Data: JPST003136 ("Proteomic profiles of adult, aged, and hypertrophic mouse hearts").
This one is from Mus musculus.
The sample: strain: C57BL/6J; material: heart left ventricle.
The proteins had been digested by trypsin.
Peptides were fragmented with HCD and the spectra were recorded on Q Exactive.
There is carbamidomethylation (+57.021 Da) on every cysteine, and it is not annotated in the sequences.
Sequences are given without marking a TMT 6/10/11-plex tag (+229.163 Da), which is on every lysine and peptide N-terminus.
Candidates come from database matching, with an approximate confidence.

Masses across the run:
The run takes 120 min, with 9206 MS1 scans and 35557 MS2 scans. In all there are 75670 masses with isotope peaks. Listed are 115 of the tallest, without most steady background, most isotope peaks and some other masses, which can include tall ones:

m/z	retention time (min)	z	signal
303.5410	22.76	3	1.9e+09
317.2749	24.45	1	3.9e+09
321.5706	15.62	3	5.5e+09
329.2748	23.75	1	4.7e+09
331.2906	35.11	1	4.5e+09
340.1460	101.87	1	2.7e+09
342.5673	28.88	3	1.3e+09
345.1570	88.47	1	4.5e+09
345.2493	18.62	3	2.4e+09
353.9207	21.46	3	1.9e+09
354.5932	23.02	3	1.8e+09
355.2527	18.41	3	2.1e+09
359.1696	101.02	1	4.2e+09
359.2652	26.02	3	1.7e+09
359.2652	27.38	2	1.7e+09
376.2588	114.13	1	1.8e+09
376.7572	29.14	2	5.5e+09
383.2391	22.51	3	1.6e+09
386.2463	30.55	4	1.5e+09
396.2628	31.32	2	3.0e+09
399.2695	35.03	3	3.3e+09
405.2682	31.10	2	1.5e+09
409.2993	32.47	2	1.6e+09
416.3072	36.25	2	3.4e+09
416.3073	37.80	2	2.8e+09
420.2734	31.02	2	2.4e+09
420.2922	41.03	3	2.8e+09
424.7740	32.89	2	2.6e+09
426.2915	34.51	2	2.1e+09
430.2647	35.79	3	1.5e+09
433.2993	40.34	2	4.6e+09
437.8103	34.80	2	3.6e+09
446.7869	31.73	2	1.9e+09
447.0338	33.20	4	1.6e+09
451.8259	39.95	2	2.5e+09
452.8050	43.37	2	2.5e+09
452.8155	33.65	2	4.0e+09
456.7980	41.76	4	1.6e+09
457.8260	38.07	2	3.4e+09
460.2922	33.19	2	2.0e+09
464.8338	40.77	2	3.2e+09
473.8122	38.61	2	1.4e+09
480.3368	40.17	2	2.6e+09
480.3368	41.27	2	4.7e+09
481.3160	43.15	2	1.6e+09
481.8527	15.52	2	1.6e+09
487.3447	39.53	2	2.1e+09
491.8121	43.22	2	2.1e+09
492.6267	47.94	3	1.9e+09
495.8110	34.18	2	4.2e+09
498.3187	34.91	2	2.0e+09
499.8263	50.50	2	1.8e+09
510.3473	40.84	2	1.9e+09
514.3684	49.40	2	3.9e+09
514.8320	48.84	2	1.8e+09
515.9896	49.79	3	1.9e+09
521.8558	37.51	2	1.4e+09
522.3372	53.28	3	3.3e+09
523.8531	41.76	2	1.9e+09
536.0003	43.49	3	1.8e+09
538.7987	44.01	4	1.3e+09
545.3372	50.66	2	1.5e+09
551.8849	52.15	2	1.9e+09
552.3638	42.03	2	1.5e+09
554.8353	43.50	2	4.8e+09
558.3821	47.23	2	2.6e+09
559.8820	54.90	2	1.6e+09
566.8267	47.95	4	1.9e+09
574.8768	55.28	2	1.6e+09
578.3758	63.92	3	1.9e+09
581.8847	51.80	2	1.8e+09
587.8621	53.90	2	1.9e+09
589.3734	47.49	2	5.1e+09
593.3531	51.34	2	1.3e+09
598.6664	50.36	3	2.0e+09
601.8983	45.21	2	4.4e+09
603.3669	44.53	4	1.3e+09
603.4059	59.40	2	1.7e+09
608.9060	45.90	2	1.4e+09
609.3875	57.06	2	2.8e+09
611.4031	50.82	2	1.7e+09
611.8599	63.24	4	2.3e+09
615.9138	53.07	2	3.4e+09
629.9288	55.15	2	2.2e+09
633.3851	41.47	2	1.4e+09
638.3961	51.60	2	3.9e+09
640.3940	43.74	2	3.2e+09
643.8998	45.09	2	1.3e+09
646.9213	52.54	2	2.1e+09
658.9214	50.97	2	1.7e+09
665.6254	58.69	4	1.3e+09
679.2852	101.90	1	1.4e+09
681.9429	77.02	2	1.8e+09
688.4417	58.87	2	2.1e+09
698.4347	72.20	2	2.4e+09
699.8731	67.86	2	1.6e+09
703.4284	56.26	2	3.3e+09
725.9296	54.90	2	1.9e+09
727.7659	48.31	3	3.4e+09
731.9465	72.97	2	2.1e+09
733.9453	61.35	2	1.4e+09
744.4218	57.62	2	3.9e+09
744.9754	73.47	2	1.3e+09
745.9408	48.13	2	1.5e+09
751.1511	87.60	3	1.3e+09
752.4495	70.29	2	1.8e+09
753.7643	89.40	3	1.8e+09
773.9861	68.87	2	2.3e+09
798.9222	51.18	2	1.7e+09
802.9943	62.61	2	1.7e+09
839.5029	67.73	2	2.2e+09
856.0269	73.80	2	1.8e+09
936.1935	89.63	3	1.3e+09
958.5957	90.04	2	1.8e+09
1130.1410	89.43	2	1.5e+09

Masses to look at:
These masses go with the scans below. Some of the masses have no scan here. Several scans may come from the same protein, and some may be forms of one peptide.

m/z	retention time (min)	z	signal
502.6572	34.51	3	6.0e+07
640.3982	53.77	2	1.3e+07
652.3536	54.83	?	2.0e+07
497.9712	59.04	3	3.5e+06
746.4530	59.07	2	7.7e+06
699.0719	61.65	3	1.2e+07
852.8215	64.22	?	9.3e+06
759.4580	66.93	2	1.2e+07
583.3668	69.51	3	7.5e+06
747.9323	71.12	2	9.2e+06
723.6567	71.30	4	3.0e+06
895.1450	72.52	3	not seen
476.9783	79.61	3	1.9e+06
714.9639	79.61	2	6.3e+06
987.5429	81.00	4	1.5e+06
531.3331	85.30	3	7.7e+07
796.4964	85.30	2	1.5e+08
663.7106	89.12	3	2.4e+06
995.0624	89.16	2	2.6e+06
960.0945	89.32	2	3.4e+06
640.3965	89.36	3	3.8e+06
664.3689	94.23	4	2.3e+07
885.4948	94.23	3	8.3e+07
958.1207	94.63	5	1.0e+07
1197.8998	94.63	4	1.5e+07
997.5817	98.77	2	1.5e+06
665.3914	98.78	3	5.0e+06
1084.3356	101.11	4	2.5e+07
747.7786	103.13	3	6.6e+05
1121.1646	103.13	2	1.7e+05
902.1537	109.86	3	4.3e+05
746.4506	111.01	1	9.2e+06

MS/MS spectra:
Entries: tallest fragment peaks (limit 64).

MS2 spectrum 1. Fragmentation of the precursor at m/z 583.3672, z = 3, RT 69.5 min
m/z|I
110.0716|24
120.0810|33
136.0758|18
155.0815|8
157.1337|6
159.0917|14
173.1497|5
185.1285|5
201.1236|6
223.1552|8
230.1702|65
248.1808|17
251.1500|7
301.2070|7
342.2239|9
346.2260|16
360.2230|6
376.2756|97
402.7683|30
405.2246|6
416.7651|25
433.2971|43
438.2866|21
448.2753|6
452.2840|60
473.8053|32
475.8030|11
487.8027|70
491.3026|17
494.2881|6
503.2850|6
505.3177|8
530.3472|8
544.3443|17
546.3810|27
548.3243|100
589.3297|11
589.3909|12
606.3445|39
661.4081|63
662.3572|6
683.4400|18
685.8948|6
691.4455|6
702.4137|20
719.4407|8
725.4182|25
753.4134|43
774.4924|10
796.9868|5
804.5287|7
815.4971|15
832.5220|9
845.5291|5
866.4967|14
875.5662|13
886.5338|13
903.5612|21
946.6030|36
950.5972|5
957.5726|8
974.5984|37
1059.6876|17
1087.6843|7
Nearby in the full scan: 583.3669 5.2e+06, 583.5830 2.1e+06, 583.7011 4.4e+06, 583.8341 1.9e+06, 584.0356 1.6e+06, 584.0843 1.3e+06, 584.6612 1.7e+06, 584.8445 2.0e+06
Match: RYGLLAAILGDK
Probability correct: 99%
From: NADH dehydrogenase [ubiquinone] 1 alpha subcomplex subunit 10, mitochondrial (Ndufa10, Q99LC3)
Fragment annotation:
- 136.0758: Imm-Y
- 157.1337: int LA-CO
- 185.1285: int LA
- 230.1702: tag ion
- 360.2230: b4++
- 376.2756: y1
- 416.7651: b5++
- 452.2840: b6++
- 487.8027: b7++
- 491.3026: y2
- 544.3443: b8++
- 548.3243: y3
- 589.3297: b3-NH3
- 661.4081: y4
- 691.4455: a4
- 702.4137: b4-NH3
- 719.4407: b4
- 774.4924: y5
- 804.5287: a5
- 815.4971: b5-NH3
- 832.5220: b5
- 845.5291: y6
- 875.5662: a6
- 886.5338: b6-NH3
- 903.5612: b6
- 946.6030: a7
- 957.5726: b7-NH3
- 974.5984: b7
- 1059.6876: a8
- 1087.6843: b8

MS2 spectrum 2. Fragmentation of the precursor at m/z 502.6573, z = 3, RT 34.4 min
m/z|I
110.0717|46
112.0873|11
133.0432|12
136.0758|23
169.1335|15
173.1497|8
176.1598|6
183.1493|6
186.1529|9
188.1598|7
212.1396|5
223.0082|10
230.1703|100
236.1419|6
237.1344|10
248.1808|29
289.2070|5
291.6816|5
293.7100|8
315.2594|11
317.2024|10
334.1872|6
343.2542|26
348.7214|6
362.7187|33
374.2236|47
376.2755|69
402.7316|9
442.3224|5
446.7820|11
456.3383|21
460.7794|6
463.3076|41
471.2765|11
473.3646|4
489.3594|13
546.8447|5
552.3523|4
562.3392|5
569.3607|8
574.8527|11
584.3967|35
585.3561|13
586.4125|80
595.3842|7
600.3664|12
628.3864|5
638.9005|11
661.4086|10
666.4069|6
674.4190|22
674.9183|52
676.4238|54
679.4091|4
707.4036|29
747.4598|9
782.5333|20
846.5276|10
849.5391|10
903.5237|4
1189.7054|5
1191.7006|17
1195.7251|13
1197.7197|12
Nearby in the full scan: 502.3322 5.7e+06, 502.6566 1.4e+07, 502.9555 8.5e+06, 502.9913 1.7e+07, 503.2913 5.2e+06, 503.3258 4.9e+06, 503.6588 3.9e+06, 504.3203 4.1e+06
Match: SGPPRPVPLK
Probability correct: 99%
From: NADP-dependent malic enzyme, mitochondrial (Me3, Q8BMF3)
Fragment annotation:
- 112.0873: Imm-R-NH3
- 230.1703: tag ion
- 289.2070: a1
- 293.7100: y3++
- 317.2024: b1
- 362.7187: b5++
- 374.2236: b2
- 376.2755: y1
- 402.7316: b6-NH3++
- 460.7794: b7++
- 471.2765: b3
- 489.3594: y2
- 586.4125: y3
- 595.3842: y9++
- 707.4036: b5-NH3
- 782.5333: y5
- 903.5237: b7-NH3

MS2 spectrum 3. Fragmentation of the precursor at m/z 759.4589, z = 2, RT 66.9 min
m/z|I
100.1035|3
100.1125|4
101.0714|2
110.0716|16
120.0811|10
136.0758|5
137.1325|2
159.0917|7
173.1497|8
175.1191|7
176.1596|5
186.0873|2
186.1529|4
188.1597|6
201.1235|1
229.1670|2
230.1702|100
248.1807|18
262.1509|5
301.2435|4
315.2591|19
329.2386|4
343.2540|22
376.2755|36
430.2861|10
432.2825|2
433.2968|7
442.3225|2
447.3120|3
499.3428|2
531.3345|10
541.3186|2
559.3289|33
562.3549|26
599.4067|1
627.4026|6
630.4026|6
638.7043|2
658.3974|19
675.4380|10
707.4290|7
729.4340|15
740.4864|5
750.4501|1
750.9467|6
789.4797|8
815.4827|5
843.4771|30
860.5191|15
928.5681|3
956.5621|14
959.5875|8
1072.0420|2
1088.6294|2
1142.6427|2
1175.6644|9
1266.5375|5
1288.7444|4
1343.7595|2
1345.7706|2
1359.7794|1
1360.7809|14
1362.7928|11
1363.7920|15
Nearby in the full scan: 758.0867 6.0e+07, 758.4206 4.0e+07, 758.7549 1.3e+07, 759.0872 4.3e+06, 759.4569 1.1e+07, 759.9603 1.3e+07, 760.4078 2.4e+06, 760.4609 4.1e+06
Match: LSEVANLWK
Probability correct: 99%
From: Spectrin alpha chain, erythrocytic 1 (Spta1, P08032)
Fragment annotation:
- 159.0917: Imm-W
- 186.0873: int AN
- 230.1702: tag ion
- 315.2591: a1
- 343.2540: b1
- 376.2755: y1
- 430.2861: b2
- 531.3345: a3
- 541.3186: b3-H2O
- 559.3289: b3
- 562.3549: y2
- 630.4026: a4
- 658.3974: b4
- 675.4380: y3
- 729.4340: b5
- 750.4501: precursor-H2O++
- 750.9467: precursor-NH3++
- 789.4797: y4
- 815.4827: a6
- 843.4771: b6
- 860.5191: y5
- 928.5681: a7
- 956.5621: b7
- 959.5875: y6
- 1088.6294: y7
- 1142.6427: b8
- 1175.6644: y8

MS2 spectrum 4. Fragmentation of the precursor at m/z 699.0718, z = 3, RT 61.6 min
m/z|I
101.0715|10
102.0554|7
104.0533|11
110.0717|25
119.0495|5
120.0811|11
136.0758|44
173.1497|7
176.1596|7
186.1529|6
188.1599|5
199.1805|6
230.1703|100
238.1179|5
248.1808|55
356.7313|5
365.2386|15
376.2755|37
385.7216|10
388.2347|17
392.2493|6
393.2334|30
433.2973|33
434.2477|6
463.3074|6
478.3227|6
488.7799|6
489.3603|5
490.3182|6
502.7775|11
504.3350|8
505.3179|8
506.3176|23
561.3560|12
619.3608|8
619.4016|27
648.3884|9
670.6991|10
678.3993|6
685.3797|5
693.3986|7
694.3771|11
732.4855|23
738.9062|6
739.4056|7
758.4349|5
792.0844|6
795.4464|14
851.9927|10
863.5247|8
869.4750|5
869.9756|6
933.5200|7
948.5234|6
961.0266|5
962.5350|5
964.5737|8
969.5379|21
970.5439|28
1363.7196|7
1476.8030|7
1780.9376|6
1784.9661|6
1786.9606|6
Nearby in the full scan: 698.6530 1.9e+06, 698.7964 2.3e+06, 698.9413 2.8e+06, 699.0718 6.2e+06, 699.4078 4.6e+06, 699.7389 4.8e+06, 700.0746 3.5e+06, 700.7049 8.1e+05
Match: YIILMTLQDRNEK
Probability correct: 99%
From: NADP-dependent malic enzyme, mitochondrial (Me3, Q8BMF3)
Fragment annotation:
- 101.0715: Imm-Q
- 102.0554: Imm-E
- 104.0533: Imm-M
- 136.0758: Imm-Y
- 230.1703: tag ion
- 365.2386: a1
- 376.2755: y1
- 388.2347: y4++
- 393.2334: b1
- 478.3227: a2
- 505.3179: y2
- 506.3176: b2
- 619.3608: y3
- 619.4016: b3
- 693.3986: precursor-NH3+++
- 732.4855: b4
- 738.9062: y10++
- 739.4056: y10++ isotope
- 758.4349: y4-NH3
- 795.4464: y11++
- 851.9927: y12++
- 863.5247: b5
- 964.5737: b6
- 1363.7196: y9
- 1476.8030: y10

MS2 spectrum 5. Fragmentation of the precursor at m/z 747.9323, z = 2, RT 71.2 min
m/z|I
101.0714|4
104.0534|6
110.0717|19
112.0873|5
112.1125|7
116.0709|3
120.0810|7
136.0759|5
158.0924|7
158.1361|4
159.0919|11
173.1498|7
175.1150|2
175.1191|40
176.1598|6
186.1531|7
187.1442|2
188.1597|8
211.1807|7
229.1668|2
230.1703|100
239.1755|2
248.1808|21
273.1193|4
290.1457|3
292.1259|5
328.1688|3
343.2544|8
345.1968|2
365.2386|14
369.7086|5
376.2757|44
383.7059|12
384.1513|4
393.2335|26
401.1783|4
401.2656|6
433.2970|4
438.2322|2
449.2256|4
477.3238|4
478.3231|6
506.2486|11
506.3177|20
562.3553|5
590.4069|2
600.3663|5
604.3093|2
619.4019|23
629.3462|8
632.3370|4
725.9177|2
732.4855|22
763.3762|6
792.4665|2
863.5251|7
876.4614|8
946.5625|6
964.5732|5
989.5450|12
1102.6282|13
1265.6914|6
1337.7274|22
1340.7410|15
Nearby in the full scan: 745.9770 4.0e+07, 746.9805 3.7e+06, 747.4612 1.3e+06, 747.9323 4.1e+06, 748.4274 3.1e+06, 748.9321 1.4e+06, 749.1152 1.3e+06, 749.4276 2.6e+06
Against scan 4, this peptide measures about 600.34 Da lighter. The peaks in common include that scan's b1, b2, b3, b4, b5 and b6. Shifted by that mass: that scan's y9 to 763.3762 (y6 here), y10 to 876.4614 (y7 here).
Match: YIILMTLQDR
Probability correct: 99%
From: NADP-dependent malic enzyme, mitochondrial (Me3, Q8BMF3)
Fragment annotation:
- 101.0714: Imm-Q
- 104.0534: Imm-M
- 112.0873: Imm-R-NH3
- 136.0759: Imm-Y
- 158.0924: y1-NH3
- 175.1191: y1
- 230.1703: tag ion
- 273.1193: y2-NH3
- 290.1457: y2
- 365.2386: a1
- 393.2335: b1
- 401.1783: y3-NH3
- 478.3231: a2
- 506.3177: b2
- 619.4019: b3
- 632.3370: y5
- 732.4855: b4
- 763.3762: y6
- 863.5251: b5
- 876.4614: y7
- 946.5625: b6-H2O
- 964.5732: b6
- 989.5450: y8
- 1102.6282: y9

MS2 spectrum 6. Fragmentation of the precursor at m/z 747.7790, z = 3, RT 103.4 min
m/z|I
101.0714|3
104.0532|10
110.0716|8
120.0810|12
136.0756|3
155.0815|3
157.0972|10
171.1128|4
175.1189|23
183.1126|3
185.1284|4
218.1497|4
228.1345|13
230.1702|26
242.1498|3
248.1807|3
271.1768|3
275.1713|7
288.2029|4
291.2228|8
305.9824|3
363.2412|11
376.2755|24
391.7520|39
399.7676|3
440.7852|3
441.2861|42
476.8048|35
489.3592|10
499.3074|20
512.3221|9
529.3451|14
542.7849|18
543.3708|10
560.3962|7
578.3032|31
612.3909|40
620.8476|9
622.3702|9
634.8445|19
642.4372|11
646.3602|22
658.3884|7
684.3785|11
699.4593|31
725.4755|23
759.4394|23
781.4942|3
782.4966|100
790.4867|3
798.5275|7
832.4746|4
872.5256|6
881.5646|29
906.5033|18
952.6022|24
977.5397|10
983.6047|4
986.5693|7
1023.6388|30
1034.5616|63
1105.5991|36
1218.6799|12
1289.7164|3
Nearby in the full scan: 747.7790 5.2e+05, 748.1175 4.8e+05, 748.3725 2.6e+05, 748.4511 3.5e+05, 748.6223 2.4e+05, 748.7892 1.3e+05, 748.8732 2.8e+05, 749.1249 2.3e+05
Match: PTAIIGVAAIAGAFTEQILR
Probability correct: 99%
From: NADP-dependent malic enzyme, mitochondrial (Me3, Q8BMF3)
Fragment annotation:
- 101.0714: Imm-Q
- 120.0810: Imm-F
- 157.0972: int GV
- 171.1128: int IG
- 175.1189: y1
- 185.1284: int AI
- 228.1345: int GVA
- 230.1702: tag ion
- 242.1498: int QI
- 271.1768: y2-NH3
- 288.2029: y2
- 499.3074: b3
- 512.3221: y4-NH3
- 529.3451: y4
- 612.3909: b4
- 658.3884: y5
- 725.4755: b5
- 759.4394: y6
- 782.4966: b6
- 881.5646: b7
- 906.5033: y7
- 952.6022: b8
- 977.5397: y8
- 1023.6388: b9
- 1034.5616: y9
- 1105.5991: y10
- 1218.6799: y11
- 1289.7164: y12

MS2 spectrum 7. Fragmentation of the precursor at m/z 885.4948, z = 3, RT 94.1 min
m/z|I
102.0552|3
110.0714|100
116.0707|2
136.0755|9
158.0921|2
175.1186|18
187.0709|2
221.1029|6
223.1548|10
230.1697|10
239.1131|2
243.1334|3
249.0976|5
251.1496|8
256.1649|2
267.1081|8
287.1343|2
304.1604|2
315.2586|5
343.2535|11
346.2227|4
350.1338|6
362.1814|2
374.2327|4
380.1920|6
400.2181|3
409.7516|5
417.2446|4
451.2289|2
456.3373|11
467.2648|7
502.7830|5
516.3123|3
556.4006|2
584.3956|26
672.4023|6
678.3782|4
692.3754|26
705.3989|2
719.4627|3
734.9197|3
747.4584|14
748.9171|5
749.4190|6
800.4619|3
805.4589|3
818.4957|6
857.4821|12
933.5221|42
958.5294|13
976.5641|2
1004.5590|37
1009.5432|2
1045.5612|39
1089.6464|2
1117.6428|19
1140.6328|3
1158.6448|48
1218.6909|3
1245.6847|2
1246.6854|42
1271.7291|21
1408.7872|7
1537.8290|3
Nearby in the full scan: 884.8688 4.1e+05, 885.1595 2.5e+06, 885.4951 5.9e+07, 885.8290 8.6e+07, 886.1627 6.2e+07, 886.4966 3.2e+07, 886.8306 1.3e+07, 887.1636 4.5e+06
Match: LLQYADALEHLLSTGQGVVLER
Probability correct: 99%
From: NADH dehydrogenase [ubiquinone] 1 alpha subcomplex subunit 10, mitochondrial (Ndufa10, Q99LC3)
Fragment annotation:
- 102.0552: Imm-E
- 110.0714: Imm-H
- 136.0755: Imm-Y
- 158.0921: y1-NH3
- 175.1186: y1
- 187.0709: int AD
- 223.1548: int HL-CO
- 230.1697: tag ion
- 239.1131: int EH-CO
- 243.1334: int LE
- 249.0976: int EH-H2O
- 251.1496: int HL
- 256.1649: int GVV
- 267.1081: int EH
- 287.1343: y2-NH3
- 304.1604: y2
- 315.2586: a1
- 343.2535: b1
- 350.1338: int YAD
- 362.1814: int LEH-H2O
- 380.1920: int LEH
- 400.2181: y3-NH3
- 417.2446: y3
- 451.2289: int ALEH
- 456.3373: b2
- 516.3123: y4
- 556.4006: a3
- 584.3956: b3
- 672.4023: y6
- 692.3754: b10++
- 719.4627: a4
- 747.4584: b4
- 748.9171: b11++
- 749.4190: b11++ isotope
- 800.4619: y7
- 805.4589: b12++
- 818.4957: b5
- 857.4821: y8
- 933.5221: b6
- 958.5294: y9
- 976.5641: a7
- 1004.5590: b7
- 1045.5612: y10
- 1089.6464: a8
- 1117.6428: b8
- 1140.6328: y11-H2O
- 1158.6448: y11
- 1218.6909: a9
- 1246.6854: b9
- 1271.7291: y12
- 1408.7872: y13
- 1537.8290: y14

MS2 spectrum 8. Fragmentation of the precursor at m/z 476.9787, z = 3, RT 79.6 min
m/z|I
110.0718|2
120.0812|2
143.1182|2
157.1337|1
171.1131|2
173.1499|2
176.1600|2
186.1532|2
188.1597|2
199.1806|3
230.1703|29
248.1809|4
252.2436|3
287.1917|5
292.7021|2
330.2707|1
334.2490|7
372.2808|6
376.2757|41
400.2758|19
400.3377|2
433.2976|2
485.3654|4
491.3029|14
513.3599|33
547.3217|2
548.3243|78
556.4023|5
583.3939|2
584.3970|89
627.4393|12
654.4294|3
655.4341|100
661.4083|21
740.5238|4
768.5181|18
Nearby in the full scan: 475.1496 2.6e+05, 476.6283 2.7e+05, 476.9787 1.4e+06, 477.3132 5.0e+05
Against scan 1, this peptide measures about 319.17 Da lighter. The peaks in common include scan 1's y1, y2, y3 and y4. Shifted by that mass: scan 1's b4 to 400.2758 (b2 here), b5 to 513.3599 (b3 here), b6 to 584.3970 (b4 here), b7 to 655.4341 (b5 here), b8 to 768.5181 (b6 here).
Match: GLLAAILGDK
Probability correct: 99%
From: NADH dehydrogenase [ubiquinone] 1 alpha subcomplex subunit 10, mitochondrial (Ndufa10, Q99LC3)
Fragment annotation:
- 143.1182: int LG-CO
- 171.1131: int LG
- 230.1703: tag ion
- 287.1917: b1
- 372.2808: a2
- 376.2757: y1
- 400.2758: b2
- 485.3654: a3
- 491.3029: y2
- 513.3599: b3
- 548.3243: y3
- 556.4023: a4
- 584.3970: b4
- 627.4393: a5
- 655.4341: b5
- 661.4083: y4
- 740.5238: a6
- 768.5181: b6

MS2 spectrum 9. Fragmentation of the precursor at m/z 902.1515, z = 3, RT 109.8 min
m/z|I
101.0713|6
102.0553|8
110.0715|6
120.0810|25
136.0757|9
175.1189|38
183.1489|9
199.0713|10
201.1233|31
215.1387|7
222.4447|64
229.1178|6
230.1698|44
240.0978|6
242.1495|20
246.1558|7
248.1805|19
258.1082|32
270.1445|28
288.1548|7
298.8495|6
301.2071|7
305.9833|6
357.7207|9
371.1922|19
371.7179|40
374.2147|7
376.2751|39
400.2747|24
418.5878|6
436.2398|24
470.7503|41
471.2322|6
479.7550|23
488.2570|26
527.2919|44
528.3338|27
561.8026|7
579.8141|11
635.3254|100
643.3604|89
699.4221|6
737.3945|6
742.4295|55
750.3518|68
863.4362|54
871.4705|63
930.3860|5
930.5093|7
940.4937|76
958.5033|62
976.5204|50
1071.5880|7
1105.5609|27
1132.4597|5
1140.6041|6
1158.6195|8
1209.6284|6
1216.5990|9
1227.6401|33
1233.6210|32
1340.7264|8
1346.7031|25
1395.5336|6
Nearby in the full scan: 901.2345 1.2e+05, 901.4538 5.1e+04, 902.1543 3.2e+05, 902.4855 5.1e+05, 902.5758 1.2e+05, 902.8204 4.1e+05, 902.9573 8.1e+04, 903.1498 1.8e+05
Match: AVQDVESLSSLIQEILDFNQAR
Probability correct: 99%
From: E3 ubiquitin-protein ligase RNF14 (Rnf14, Q9JI90)
Fragment annotation:
- 101.0713: Imm-Q
- 102.0553: Imm-E
- 120.0810: Imm-F
- 175.1189: y1
- 201.1233: int SL
- 229.1178: int VE
- 230.1698: tag ion
- 240.0978: int QE-H2O
- 242.1495: int IQ
- 246.1558: y2
- 258.1082: int QE
- 270.1445: int SLS-H2O
- 288.1548: int SLS
- 301.2071: b1
- 371.1922: int IQE
- 374.2147: y3
- 400.2747: b2
- 471.2322: y4-NH3
- 479.7550: y8-H2O++
- 488.2570: y4
- 528.3338: b3
- 635.3254: y5
- 643.3604: b4
- 742.4295: b5
- 750.3518: y6
- 863.4362: y7
- 871.4705: b6
- 930.5093: a7
- 940.4937: b7-H2O
- 958.5033: b7
- 976.5204: y8
- 1071.5880: b8
- 1105.5609: y9
- 1140.6041: b9-H2O
- 1158.6195: b9
- 1216.5990: y10-NH3
- 1227.6401: b10-H2O
- 1233.6210: y10
- 1340.7264: b11-H2O
- 1346.7031: y11

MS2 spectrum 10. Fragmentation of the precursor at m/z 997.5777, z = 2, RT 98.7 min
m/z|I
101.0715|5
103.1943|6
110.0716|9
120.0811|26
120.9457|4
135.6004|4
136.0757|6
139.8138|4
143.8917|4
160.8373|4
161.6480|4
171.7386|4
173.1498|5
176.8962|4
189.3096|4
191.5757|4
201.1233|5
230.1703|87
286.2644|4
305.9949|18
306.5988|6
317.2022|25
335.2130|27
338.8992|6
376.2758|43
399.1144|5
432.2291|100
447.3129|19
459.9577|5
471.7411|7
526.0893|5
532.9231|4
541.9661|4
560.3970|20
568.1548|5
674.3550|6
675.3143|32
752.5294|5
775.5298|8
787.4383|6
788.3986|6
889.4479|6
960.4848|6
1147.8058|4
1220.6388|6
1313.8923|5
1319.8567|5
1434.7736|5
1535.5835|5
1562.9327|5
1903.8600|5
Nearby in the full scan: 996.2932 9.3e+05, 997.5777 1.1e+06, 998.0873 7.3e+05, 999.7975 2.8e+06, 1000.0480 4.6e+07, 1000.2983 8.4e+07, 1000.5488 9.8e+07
Match: SN[Deamidated]GADLTAFLTLLAK
Probability correct: 99%
From: Spectrin alpha chain, erythrocytic 1 (Spta1, P08032)
Fragment annotation:
- 120.0811: Imm-F
- 230.1703: tag ion
- 317.2022: b1
- 376.2758: y1
- 432.2291: b2
- 447.3129: y2
- 560.3970: y3
- 675.3143: b5
- 788.3986: b6
- 889.4479: b7
- 960.4848: b8
- 1220.6388: b10
- 1319.8567: y10
- 1434.7736: b12
- 1562.9327: y13

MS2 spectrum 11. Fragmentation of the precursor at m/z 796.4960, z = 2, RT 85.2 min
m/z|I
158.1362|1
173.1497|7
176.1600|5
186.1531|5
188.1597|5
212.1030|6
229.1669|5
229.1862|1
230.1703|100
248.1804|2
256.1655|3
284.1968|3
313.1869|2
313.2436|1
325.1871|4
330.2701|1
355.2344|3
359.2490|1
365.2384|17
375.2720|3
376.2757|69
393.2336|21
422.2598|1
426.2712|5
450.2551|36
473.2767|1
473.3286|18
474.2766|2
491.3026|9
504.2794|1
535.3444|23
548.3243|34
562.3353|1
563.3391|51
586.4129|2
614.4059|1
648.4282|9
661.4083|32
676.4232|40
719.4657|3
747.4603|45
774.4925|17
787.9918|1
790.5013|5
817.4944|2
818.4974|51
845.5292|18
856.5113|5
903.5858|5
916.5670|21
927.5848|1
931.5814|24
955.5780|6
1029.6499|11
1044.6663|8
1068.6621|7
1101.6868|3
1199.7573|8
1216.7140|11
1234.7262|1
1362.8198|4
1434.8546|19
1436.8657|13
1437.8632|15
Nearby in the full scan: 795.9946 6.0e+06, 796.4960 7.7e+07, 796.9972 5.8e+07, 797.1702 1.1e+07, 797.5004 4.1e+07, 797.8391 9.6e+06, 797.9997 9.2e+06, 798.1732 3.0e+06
Compared with scan 1, the neutral mass is about 156.10 Da lighter. The peaks in common include scan 1's y1, y2, y3, y4, y5 and y6. Moved by the same mass: scan 1's b4 to 563.3391 (b3 here), b5 to 676.4232 (b4 here), b6 to 747.4603 (b5 here), b7 to 818.4974 (b6 here), b8 to 931.5814 (b7 here).
Match: YGLLAAILGDK
Probability correct: 99%
From: NADH dehydrogenase [ubiquinone] 1 alpha subcomplex subunit 10, mitochondrial (Ndufa10, Q99LC3)
Fragment annotation:
- 230.1703: tag ion
- 256.1655: int LAA
- 284.1968: int GLL
- 355.2344: int GLLA
- 359.2490: y1-NH3
- 365.2384: a1
- 376.2757: y1
- 393.2336: b1
- 422.2598: a2
- 450.2551: b2
- 474.2766: y2-NH3
- 491.3026: y2
- 535.3444: a3
- 548.3243: y3
- 563.3391: b3
- 648.4282: a4
- 661.4083: y4
- 676.4232: b4
- 719.4657: a5
- 747.4603: b5
- 774.4925: y5
- 790.5013: a6
- 818.4974: b6
- 845.5292: y6
- 903.5858: a7
- 916.5670: y7
- 931.5814: b7
- 1029.6499: y8
- 1044.6663: b8
- 1101.6868: b9
- 1199.7573: y10
- 1216.7140: b10
Likely interfering peptide: VTIAQGGVLPNIQAVLLPK (3+), giving y2 473.3286, y3 586.4129, b4 614.4059, b7 856.5113, b8 955.5780, b9 1068.6621

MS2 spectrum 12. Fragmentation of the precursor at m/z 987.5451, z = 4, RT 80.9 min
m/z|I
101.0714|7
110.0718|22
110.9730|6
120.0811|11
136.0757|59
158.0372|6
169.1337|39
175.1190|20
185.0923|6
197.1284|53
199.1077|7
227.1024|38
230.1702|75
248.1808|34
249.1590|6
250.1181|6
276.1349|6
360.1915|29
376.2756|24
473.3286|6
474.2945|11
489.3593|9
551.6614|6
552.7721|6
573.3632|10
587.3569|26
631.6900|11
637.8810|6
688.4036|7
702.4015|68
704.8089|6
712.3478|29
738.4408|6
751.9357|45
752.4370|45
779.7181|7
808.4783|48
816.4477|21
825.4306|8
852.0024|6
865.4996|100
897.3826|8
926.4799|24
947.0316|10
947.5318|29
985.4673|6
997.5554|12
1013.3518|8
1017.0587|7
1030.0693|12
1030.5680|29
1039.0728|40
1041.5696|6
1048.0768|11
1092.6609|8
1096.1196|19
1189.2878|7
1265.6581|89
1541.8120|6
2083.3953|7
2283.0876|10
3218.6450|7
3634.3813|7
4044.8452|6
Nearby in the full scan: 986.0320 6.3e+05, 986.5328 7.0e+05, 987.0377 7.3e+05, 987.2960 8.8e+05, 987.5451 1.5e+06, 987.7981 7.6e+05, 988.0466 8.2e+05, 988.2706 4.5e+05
Match: MLVQDKTEVLNYTTIPVYLPEITIGAHQGSR isolated at M+2
Probability correct: 99%
From: NADH dehydrogenase [ubiquinone] 1 alpha subcomplex subunit 10, mitochondrial (Ndufa10, Q99LC3)
Fragment annotation:
- 101.0714: Imm-Q
- 110.0718: Imm-H
- 136.0757: Imm-Y
- 169.1337: int PV-CO
- 175.1190: y1
- 197.1284: int PV
- 199.1077: int PE-CO
- 227.1024: int PE
- 230.1702: tag ion
- 360.1915: int PVY
- 474.2945: b2
- 573.3632: b3
- 587.3569: b6++
- 637.8810: b7++
- 702.4015: b8++
- 712.3478: y7
- 751.9357: b9++
- 752.4370: b9++ isotope
- 808.4783: b10++
- 816.4477: b5
- 825.4306: y8
- 865.4996: b11++
- 926.4799: y9
- 947.0316: b12++
- 947.5318: b12++ isotope
- 997.5554: b13++
- 1039.0728: b14-H2O++
- 1048.0768: b14++
- 1265.6581: y12
- 1541.8120: y14

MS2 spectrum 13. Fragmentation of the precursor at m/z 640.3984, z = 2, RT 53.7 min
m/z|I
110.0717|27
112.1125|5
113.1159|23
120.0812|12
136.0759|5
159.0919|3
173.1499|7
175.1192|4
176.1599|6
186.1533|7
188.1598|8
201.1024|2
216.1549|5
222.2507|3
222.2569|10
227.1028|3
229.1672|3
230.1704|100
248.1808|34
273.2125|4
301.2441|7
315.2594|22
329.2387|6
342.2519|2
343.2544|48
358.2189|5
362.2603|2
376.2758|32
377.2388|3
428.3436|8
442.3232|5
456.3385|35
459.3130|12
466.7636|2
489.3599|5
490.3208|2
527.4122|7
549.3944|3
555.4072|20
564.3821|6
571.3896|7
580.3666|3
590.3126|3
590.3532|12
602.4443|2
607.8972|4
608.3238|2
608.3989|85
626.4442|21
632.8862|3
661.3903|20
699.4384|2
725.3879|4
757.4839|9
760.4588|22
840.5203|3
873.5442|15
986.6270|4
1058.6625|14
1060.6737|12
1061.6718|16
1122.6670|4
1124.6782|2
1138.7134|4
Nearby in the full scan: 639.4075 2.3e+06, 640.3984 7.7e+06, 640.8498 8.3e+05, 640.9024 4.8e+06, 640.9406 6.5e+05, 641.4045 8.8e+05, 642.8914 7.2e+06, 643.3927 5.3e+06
Match: LIVAMM[Oxidation]K
Probability correct: 95%
From: Annexin A5 (Anxa5, P48036)
Fragment annotation:
- 230.1704: tag ion
- 315.2594: a1
- 343.2544: b1
- 376.2758: y1
- 428.3436: a2
- 456.3385: b2
- 459.3130: y2-CH4SO
- 527.4122: a3
- 555.4072: b3
- 590.3532: y3-CH4SO
- 608.3989: precursor-CH4SO++
- 626.4442: b4
- 661.3903: y4-CH4SO
- 725.3879: y4
- 757.4839: b5
- 760.4588: y5-CH4SO
- 840.5203: b6-CH4SO
- 873.5442: y6-CH4SO

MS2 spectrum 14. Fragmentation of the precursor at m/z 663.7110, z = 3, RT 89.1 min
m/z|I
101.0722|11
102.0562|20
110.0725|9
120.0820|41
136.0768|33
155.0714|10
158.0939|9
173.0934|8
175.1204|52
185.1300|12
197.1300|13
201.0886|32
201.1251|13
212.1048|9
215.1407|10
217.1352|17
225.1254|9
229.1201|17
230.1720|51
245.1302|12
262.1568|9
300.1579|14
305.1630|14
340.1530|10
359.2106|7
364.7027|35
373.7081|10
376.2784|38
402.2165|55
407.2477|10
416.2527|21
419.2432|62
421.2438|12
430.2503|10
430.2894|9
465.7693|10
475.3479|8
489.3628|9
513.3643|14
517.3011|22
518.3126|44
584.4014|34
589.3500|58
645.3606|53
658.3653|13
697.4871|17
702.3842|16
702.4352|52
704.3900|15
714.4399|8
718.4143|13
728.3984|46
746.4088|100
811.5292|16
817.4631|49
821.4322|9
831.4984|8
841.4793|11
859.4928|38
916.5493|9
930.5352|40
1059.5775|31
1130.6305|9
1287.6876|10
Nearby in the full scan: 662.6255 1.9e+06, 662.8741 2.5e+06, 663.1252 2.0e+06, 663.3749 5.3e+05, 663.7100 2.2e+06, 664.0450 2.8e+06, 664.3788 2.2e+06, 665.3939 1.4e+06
Match: WTQTLAELDLAVPFR
Probability correct: 90%
From: Nuclear migration protein nudC (Nudc, O35685)
Fragment annotation:
- 101.0722: Imm-Q
- 102.0562: Imm-E
- 120.0820: Imm-F
- 158.0939: y1-NH3
- 173.0934: int AE-CO
- 175.1204: y1
- 185.1300: int LA
- 197.1300: int VP
- 201.0886: int AE
- 201.1251: int LD-CO
- 215.1407: int TL
- 217.1352: int PF-CO
- 229.1201: int LD
- 230.1720: tag ion
- 245.1302: int PF
- 300.1579: int DLA
- 305.1630: y2-NH3
- 402.2165: y3-NH3
- 416.2527: b1
- 419.2432: y3
- 517.3011: b2
- 518.3126: y4
- 589.3500: y5
- 645.3606: b3
- 702.4352: y6
- 718.4143: a4
- 728.3984: b4-H2O
- 746.4088: b4
- 817.4631: y7
- 831.4984: a5
- 841.4793: b5-H2O
- 859.4928: b5
- 930.5352: b6
- 1059.5775: b7
- 1130.6305: y10
- 1287.6876: b9

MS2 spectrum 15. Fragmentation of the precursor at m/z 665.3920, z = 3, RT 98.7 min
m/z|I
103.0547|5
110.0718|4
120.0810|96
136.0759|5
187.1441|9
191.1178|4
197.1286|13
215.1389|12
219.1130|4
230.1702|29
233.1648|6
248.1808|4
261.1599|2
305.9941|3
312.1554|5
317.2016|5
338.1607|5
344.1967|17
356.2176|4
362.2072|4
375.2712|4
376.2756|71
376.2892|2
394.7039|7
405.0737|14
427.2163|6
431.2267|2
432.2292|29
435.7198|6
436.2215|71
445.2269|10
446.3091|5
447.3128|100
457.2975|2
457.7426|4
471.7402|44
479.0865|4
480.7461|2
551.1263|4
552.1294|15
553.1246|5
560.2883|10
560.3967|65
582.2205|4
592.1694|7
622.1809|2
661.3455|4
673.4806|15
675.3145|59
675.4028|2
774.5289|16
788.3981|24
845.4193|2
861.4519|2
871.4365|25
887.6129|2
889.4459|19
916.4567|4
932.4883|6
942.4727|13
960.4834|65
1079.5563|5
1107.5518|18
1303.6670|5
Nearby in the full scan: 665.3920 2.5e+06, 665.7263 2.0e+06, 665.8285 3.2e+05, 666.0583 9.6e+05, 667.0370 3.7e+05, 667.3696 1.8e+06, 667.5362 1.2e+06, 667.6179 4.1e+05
The same neutral mass as scan 10, at another charge and at about the same time. The peaks in common include scan 10's b2, b5, b6, b7, b8, y1, y2 and y3.
Match: SN[Deamidated]GADLTAFLTLLAK
Probability correct: 99%
From: Spectrin alpha chain, erythrocytic 1 (Spta1, P08032)
Fragment annotation:
- 120.0810: Imm-F
- 187.1441: int LT-CO
- 191.1178: int AF-CO
- 197.1286: int LT-H2O
- 215.1389: int LT
- 219.1130: int AF
- 230.1702: tag ion
- 233.1648: int FL-CO
- 261.1599: int FL
- 317.2016: b1
- 344.1967: int FLT-H2O
- 362.2072: int FLT
- 376.2756: y1
- 432.2292: b2
- 447.3128: y2
- 560.2883: b4
- 560.3967: y3
- 673.4806: y4
- 675.3145: b5
- 774.5289: y5
- 788.3981: b6
- 861.4519: a7
- 871.4365: b7-H2O
- 887.6129: y6
- 889.4459: b7
- 932.4883: a8
- 942.4727: b8-H2O
- 960.4834: b8
- 1079.5563: a9
- 1107.5518: b9
- 1303.6670: b11-H2O

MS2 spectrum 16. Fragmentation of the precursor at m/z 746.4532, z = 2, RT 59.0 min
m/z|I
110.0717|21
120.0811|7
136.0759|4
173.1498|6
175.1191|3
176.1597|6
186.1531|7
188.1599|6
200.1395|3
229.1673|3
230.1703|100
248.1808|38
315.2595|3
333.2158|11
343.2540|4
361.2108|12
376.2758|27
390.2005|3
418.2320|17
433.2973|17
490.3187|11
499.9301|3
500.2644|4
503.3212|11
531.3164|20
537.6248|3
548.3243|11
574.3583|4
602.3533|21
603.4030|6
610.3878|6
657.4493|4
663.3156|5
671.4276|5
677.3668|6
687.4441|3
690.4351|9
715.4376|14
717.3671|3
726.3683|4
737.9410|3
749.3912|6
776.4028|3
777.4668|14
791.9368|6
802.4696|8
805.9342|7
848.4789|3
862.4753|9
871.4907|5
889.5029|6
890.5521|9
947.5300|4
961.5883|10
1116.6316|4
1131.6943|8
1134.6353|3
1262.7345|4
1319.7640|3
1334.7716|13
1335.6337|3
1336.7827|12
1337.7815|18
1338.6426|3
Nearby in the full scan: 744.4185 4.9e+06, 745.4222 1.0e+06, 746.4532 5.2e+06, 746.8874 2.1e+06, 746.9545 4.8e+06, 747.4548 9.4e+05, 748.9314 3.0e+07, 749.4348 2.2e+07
Match: MGLALSSLNK
Probability correct: 99%
From: Small glutamine-rich tetratricopeptide repeat-containing protein alpha (Sgta, Q8BJU0)
Fragment annotation:
- 230.1703: tag ion
- 333.2158: a1
- 361.2108: b1
- 376.2758: y1
- 418.2320: b2
- 490.3187: y2
- 503.3212: a3
- 531.3164: b3
- 574.3583: a4
- 602.3533: b4
- 603.4030: y3
- 687.4441: a5
- 690.4351: y4
- 715.4376: b5
- 737.9410: precursor-NH3++
- 777.4668: y5
- 802.4696: b6
- 871.4907: b7-H2O
- 889.5029: b7
- 890.5521: y6
- 961.5883: y7
- 1116.6316: b9
- 1131.6943: y9

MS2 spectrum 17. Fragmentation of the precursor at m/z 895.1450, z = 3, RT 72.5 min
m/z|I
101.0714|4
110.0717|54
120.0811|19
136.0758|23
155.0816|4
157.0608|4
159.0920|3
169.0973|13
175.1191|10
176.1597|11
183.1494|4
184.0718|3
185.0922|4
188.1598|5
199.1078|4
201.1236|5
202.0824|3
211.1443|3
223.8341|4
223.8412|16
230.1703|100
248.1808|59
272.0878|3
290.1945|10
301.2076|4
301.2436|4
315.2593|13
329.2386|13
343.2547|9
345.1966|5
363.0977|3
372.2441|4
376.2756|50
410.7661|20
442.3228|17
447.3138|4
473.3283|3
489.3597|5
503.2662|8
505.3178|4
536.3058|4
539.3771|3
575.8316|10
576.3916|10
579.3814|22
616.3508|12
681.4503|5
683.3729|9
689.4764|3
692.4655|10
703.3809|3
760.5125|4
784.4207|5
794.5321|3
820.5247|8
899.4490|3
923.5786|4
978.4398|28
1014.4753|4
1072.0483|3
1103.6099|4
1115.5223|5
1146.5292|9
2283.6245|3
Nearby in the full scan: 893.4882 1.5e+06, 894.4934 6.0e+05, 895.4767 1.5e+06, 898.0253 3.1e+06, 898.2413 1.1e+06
Match: VIHLQFNSISSLTDDTFCK
Probability correct: 99%
From: Mimecan (Ogn, Q62000)
Fragment annotation:
- 101.0714: Imm-Q
- 110.0717: Imm-H
- 120.0811: Imm-F
- 230.1703: tag ion
- 290.1945: b3++
- 301.2436: a1
- 329.2386: b1
- 376.2756: y1
- 410.7661: b5++
- 442.3228: b2
- 536.3058: y2
- 575.8316: b8-H2O++
- 579.3814: b3
- 683.3729: y3
- 692.4655: b4
- 784.4207: y4
- 820.5247: b5
- 899.4490: y5
- 1014.4753: y6
- 1115.5223: y7

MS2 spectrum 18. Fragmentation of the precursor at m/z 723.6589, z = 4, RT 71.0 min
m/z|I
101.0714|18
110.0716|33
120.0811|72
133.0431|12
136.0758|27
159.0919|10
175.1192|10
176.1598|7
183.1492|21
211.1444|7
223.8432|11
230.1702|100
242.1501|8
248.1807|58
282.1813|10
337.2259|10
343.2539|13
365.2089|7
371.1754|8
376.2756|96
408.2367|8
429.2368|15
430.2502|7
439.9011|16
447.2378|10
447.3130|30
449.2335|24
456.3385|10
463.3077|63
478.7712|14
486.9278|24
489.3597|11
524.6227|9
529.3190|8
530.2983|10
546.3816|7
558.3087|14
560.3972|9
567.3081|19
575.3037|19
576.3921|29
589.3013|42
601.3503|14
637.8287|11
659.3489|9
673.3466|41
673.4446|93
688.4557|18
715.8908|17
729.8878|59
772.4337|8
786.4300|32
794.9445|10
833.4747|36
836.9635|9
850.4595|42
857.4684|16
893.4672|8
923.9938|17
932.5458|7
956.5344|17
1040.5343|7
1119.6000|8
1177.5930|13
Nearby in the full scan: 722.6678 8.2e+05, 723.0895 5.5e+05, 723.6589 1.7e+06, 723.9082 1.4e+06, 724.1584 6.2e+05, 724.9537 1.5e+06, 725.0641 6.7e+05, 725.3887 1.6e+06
Match: AEQPHTFHPALLQFLVCPLSK
Probability correct: 99%
From: Protein preY, mitochondrial (Pyurf, Q9D1C3)
Fragment annotation:
- 101.0714: Imm-Q
- 110.0716: Imm-H
- 120.0811: Imm-F
- 133.0431: Imm-C(cam)
- 183.1492: int PL-CO
- 211.1444: int PL
- 230.1702: tag ion
- 242.1501: int LQ
- 282.1813: int PAL
- 337.2259: y4++
- 371.1754: int CPL
- 376.2756: y1
- 408.2367: y5-H2O++
- 430.2502: b2
- 447.2378: b6++
- 449.2335: b10+++
- 463.3077: y2
- 486.9278: b11+++
- 524.6227: b12+++
- 558.3087: b3
- 567.3081: b13+++
- 576.3921: y3
- 589.3013: b8++
- 637.8287: b9++
- 673.3466: b10++
- 673.4446: y4
- 729.8878: b11++
- 786.4300: b12++
- 833.4747: y5
- 850.4595: b13++
- 893.4672: b6
- 923.9938: b14++
- 932.5458: y6
- 1040.5343: b7
- 1177.5930: b8

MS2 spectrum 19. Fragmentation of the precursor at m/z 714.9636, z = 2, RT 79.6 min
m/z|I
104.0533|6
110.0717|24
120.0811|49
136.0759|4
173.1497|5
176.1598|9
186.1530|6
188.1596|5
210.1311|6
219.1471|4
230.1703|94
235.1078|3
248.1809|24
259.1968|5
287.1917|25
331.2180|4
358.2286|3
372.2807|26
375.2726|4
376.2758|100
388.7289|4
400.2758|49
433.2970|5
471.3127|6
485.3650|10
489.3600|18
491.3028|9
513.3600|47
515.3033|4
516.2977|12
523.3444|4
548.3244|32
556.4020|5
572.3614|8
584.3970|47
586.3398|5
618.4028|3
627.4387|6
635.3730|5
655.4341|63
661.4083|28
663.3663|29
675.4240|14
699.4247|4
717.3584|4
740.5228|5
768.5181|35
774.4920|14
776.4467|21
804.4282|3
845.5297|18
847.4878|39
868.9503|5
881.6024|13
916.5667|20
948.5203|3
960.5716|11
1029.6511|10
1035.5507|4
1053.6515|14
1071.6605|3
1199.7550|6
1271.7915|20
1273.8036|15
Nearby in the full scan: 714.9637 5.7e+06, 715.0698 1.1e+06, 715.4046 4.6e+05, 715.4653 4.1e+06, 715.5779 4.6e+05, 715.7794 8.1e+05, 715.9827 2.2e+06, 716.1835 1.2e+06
The same neutral mass as scan 8, in a different charge state and at about the same time. Shared peaks include scan 8's b3, b4, b5, b6, y1, y2, y3 and y4.
Match: GLLAAILGDK
Probability correct: 99%
From: NADH dehydrogenase [ubiquinone] 1 alpha subcomplex subunit 10, mitochondrial (Ndufa10, Q99LC3)
Fragment annotation:
- 230.1703: tag ion
- 259.1968: a1
- 287.1917: b1
- 372.2807: a2
- 376.2758: y1
- 400.2758: b2
- 485.3650: a3
- 491.3028: y2
- 513.3600: b3
- 548.3244: y3
- 556.4020: a4
- 584.3970: b4
- 627.4387: a5
- 655.4341: b5
- 661.4083: y4
- 740.5228: a6
- 768.5181: b6
- 774.4920: y5
- 845.5297: y6
- 881.6024: b7
- 916.5667: y7
- 1029.6511: y8
- 1053.6515: b9

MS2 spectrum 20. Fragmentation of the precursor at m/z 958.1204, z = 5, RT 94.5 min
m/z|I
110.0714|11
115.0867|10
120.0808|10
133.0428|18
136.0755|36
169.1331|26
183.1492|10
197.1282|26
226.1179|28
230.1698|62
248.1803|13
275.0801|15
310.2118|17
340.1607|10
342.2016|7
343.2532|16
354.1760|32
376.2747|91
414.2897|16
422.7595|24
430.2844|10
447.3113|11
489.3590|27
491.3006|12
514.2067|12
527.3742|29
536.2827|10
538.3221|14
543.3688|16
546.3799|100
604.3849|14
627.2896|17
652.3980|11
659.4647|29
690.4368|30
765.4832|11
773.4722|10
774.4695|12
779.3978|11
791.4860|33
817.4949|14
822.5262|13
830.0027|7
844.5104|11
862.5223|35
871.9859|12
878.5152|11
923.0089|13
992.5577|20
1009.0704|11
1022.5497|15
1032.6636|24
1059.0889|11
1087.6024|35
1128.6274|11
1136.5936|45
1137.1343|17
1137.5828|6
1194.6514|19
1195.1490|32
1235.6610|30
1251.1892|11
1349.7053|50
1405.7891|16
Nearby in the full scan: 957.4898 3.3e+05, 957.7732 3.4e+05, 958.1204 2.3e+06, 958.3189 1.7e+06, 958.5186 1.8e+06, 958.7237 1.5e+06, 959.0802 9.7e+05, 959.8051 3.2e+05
Match: LALYTACGGVNPQQCLPVLLDVGTNNEELLRDPLYIGLK isolated at M+1
Probability correct: 90%
Next best: LALYTACGGVNPQQ[Deamidated]CLPVLLDVGTNNEELLRDPLYIGLK - 5%
From: NADP-dependent malic enzyme, mitochondrial (Me3, Q8BMF3)
Fragment annotation, assuming the first:
- 133.0428: Imm-C(cam)
- 136.0755: Imm-Y
- 169.1331: int PV-CO
- 197.1282: int PV
- 226.1179: int PQ
- 230.1698: tag ion
- 275.0801: int CGG
- 310.2118: int LPV
- 340.1607: int NPQ
- 342.2016: int LLD
- 343.2532: b1
- 354.1760: int PQQ
- 376.2747: y1
- 414.2897: b2
- 489.3590: y2
- 514.2067: int PQQC
- 527.3742: b3
- 538.3221: int PVLLD
- 546.3799: y3
- 627.2896: int PQQCL
- 652.3980: y9++
- 659.4647: y4
- 690.4368: b4
- 765.4832: y11++
- 773.4722: b5-H2O
- 774.4695: b5-H2O isotope
- 791.4860: b5
- 822.5262: y5
- 830.0027: y12++
- 844.5104: b6-H2O
- 862.5223: b6
- 1022.5497: b7
- 1032.6636: y7
- 1059.0889: y16++
- 1087.6024: y17++
- 1128.6274: y18-NH3++
- 1136.5936: b9
- 1137.1343: y18++
- 1194.6514: y19++
- 1195.1490: y19++ isotope
- 1235.6610: b10
- 1251.1892: y20++
- 1349.7053: b11
- 1405.7891: y23++

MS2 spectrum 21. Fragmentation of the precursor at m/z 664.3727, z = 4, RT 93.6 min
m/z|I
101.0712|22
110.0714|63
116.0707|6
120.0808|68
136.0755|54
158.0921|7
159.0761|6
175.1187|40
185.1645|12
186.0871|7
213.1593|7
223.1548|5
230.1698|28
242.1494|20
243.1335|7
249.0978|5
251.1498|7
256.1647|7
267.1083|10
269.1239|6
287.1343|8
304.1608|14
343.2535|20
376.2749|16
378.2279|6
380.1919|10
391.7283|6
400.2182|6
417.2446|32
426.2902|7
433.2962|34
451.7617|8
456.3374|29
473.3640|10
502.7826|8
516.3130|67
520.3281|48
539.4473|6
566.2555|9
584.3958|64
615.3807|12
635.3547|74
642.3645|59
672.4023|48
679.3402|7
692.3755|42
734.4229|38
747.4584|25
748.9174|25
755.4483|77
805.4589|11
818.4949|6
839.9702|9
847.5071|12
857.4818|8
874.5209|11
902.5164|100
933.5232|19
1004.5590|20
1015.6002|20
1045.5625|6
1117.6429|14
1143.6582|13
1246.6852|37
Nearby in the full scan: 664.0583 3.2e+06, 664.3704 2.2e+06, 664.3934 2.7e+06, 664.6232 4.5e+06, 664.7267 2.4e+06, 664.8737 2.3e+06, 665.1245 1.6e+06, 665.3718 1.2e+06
Same neutral mass as scan 7, in a different charge state and at about the same time. The peaks in common include that scan's b12++, y1, y2, y3, y4, y6, y8 and y10.
Match: LLQYADALEHLLSTGQGVVLER
Probability correct: 99%
From: NADH dehydrogenase [ubiquinone] 1 alpha subcomplex subunit 10, mitochondrial (Ndufa10, Q99LC3)
Fragment annotation:
- 101.0712: Imm-Q
- 110.0714: Imm-H
- 136.0755: Imm-Y
- 158.0921: y1-NH3
- 159.0761: int TG
- 175.1187: y1
- 185.1645: int VL-CO
- 186.0871: int GQ
- 213.1593: int VL
- 223.1548: int HL-CO
- 230.1698: tag ion
- 242.1494: int LQ
- 243.1335: int LE
- 249.0978: int EH-H2O
- 251.1498: int HL
- 256.1647: int GVV
- 267.1083: int EH
- 287.1343: y2-NH3
- 304.1608: y2
- 343.2535: b1
- 380.1919: int LEH
- 391.7283: y7-H2O++
- 400.2182: y3-NH3
- 417.2446: y3
- 456.3374: b2
- 516.3130: y4
- 584.3958: b3
- 615.3807: y5
- 672.4023: y6
- 692.3755: b10++
- 747.4584: b4
- 748.9174: b11++
- 805.4589: b12++
- 818.4949: b5
- 839.9702: b13-H2O++
- 857.4818: y8
- 933.5232: b6
- 1004.5590: b7
- 1045.5625: y10
- 1117.6429: b8
- 1246.6852: b9

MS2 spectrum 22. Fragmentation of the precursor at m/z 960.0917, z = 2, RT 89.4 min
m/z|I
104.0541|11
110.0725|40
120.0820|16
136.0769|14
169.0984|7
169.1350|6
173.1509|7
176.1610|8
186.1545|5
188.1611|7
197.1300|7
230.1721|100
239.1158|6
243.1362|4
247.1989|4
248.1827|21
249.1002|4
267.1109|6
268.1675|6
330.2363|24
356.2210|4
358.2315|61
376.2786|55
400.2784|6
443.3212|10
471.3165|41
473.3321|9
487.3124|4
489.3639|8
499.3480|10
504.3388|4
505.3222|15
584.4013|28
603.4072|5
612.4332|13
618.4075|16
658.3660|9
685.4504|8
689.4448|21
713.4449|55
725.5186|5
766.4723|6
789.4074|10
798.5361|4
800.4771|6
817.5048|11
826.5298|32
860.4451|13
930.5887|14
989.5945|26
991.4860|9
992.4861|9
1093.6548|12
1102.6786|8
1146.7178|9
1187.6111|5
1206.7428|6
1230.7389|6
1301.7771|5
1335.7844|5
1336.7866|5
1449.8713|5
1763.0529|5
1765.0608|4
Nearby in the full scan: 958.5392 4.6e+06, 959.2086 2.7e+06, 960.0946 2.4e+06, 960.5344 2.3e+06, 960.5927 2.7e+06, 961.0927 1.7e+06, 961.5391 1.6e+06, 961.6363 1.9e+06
Match: QLLELYLQALEK
Probability correct: 90%
From: DNA fragmentation factor subunit alpha (Dffa, O54786)
Fragment annotation:
- 136.0769: Imm-Y
- 230.1721: tag ion
- 243.1362: int LE
- 330.2363: a1
- 356.2210: int LLE
- 358.2315: b1
- 376.2786: y1
- 443.3212: a2
- 471.3165: b2
- 487.3124: y2-H2O
- 505.3222: y2
- 584.4013: b3
- 618.4075: y3
- 685.4504: a4
- 689.4448: y4
- 713.4449: b4
- 798.5361: a5
- 800.4771: y5-NH3
- 817.5048: y5
- 826.5298: b5
- 930.5887: y6
- 989.5945: b6
- 1093.6548: y7
- 1102.6786: b7
- 1206.7428: y8
- 1230.7389: b8
- 1301.7771: b9
- 1335.7844: y9
- 1336.7866: y9 isotope

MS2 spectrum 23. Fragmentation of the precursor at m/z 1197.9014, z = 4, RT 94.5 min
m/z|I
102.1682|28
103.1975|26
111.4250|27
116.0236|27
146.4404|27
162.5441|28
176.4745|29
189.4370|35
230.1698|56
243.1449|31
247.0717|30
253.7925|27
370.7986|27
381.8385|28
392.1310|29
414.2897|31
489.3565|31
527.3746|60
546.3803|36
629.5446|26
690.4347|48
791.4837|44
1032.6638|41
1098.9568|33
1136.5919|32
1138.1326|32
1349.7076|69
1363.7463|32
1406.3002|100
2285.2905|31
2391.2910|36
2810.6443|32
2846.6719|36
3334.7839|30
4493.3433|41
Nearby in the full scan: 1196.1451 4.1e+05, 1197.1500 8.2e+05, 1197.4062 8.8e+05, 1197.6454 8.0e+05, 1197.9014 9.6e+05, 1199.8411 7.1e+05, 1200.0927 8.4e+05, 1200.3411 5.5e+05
Match: LALYTACGGVNPQQCLPVLLDVGTNNEELLRDPLYIGLK isolated at M+3
Probability correct: 30%
Next best: LALYTACGGVNPQQCLPVLLDVGTN[Deamidated]NEELLRDPLYIGLK isolated at M+2 - 15%; LALYTACGGVNPQQCLPVLLDVGTNN[Deamidated]EELLRDPLYIGLK isolated at M+2 - 15%
From: NADP-dependent malic enzyme, mitochondrial (Me3, Q8BMF3), if the peptide is right
Fragment annotation, assuming the first:
- 230.1698: tag ion
- 414.2897: b2
- 489.3565: y2
- 527.3746: b3
- 546.3803: y3
- 690.4347: b4
- 791.4837: b5
- 1032.6638: y7
- 1136.5919: b9
- 1349.7076: b11

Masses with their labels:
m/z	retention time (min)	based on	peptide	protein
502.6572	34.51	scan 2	SGPPRPVPLK	Me3
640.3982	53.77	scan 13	LIVAMM[Oxidation]K	Anxa5
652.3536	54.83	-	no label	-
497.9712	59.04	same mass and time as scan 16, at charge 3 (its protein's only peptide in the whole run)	MGLALSSLNK	Sgta (rests on one peptide)
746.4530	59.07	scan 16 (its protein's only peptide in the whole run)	MGLALSSLNK	Sgta (rests on one peptide)
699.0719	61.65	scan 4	YIILMTLQDRNEK	Me3
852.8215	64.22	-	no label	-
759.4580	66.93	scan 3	LSEVANLWK	Spta1
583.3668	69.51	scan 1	RYGLLAAILGDK	Ndufa10
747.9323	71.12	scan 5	YIILMTLQDR	Me3
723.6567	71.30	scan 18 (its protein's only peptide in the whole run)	AEQPHTFHPALLQFLVCPLSK	Pyurf (rests on one peptide)
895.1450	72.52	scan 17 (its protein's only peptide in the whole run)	VIHLQFNSISSLTDDTFCK	Ogn (rests on one peptide)
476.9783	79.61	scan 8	GLLAAILGDK	Ndufa10
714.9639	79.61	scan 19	GLLAAILGDK	Ndufa10
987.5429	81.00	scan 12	MLVQDKTEVLNYTTIPVYLPEITIGAHQGSR isolated at M+2	Ndufa10
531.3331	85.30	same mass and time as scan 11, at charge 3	YGLLAAILGDK	Ndufa10
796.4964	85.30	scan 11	YGLLAAILGDK	Ndufa10
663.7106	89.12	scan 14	WTQTLAELDLAVPFR	Nudc
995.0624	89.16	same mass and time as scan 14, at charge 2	WTQTLAELDLAVPFR	Nudc
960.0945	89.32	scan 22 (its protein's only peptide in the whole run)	QLLELYLQALEK	Dffa (rests on one peptide)
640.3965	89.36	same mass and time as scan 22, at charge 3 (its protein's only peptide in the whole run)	QLLELYLQALEK	Dffa (rests on one peptide)
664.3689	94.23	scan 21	LLQYADALEHLLSTGQGVVLER	Ndufa10
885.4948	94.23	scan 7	LLQYADALEHLLSTGQGVVLER	Ndufa10
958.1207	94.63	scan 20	LALYTACGGVNPQQCLPVLLDVGTNNEELLRDPLYIGLK isolated at M+1	Me3
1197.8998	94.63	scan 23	LALYTACGGVNPQQCLPVLLDVGTNNEELLRDPLYIGLK isolated at M+3 (only a guess)	Me3, if the peptide is right
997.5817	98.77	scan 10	SN[Deamidated]GADLTAFLTLLAK	Spta1
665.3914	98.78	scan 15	SN[Deamidated]GADLTAFLTLLAK	Spta1
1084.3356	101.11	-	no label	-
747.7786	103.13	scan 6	PTAIIGVAAIAGAFTEQILR	Me3
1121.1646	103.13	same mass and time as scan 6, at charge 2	PTAIIGVAAIAGAFTEQILR	Me3
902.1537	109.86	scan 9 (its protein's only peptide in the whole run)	AVQDVESLSSLIQEILDFNQAR	Rnf14 (rests on one peptide)
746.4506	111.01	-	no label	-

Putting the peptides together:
- Scans 1, 7, 8, 11, 12, 19 and 21: 5 peptides of NADH dehydrogenase [ubiquinone] 1 alpha subcomplex subunit 10, mitochondrial (Ndufa10, Q99LC3). These scans cover residues 37-48, 140-161 and 296-326 of its 355 residues.
- Scans 2, 4, 5, 6 and 20: 5 peptides of NADP-dependent malic enzyme, mitochondrial (Me3, Q8BMF3). These scans cover residues 38-47, 107-119, 209-247 and 408-427 of its 604 residues. Scan 23 may belong here too.
- Scans 3, 10 and 15: 2 peptides of Spectrin alpha chain, erythrocytic 1 (Spta1, P08032). These scans cover residues 660-668 and 1951-1965 of its 2415 residues.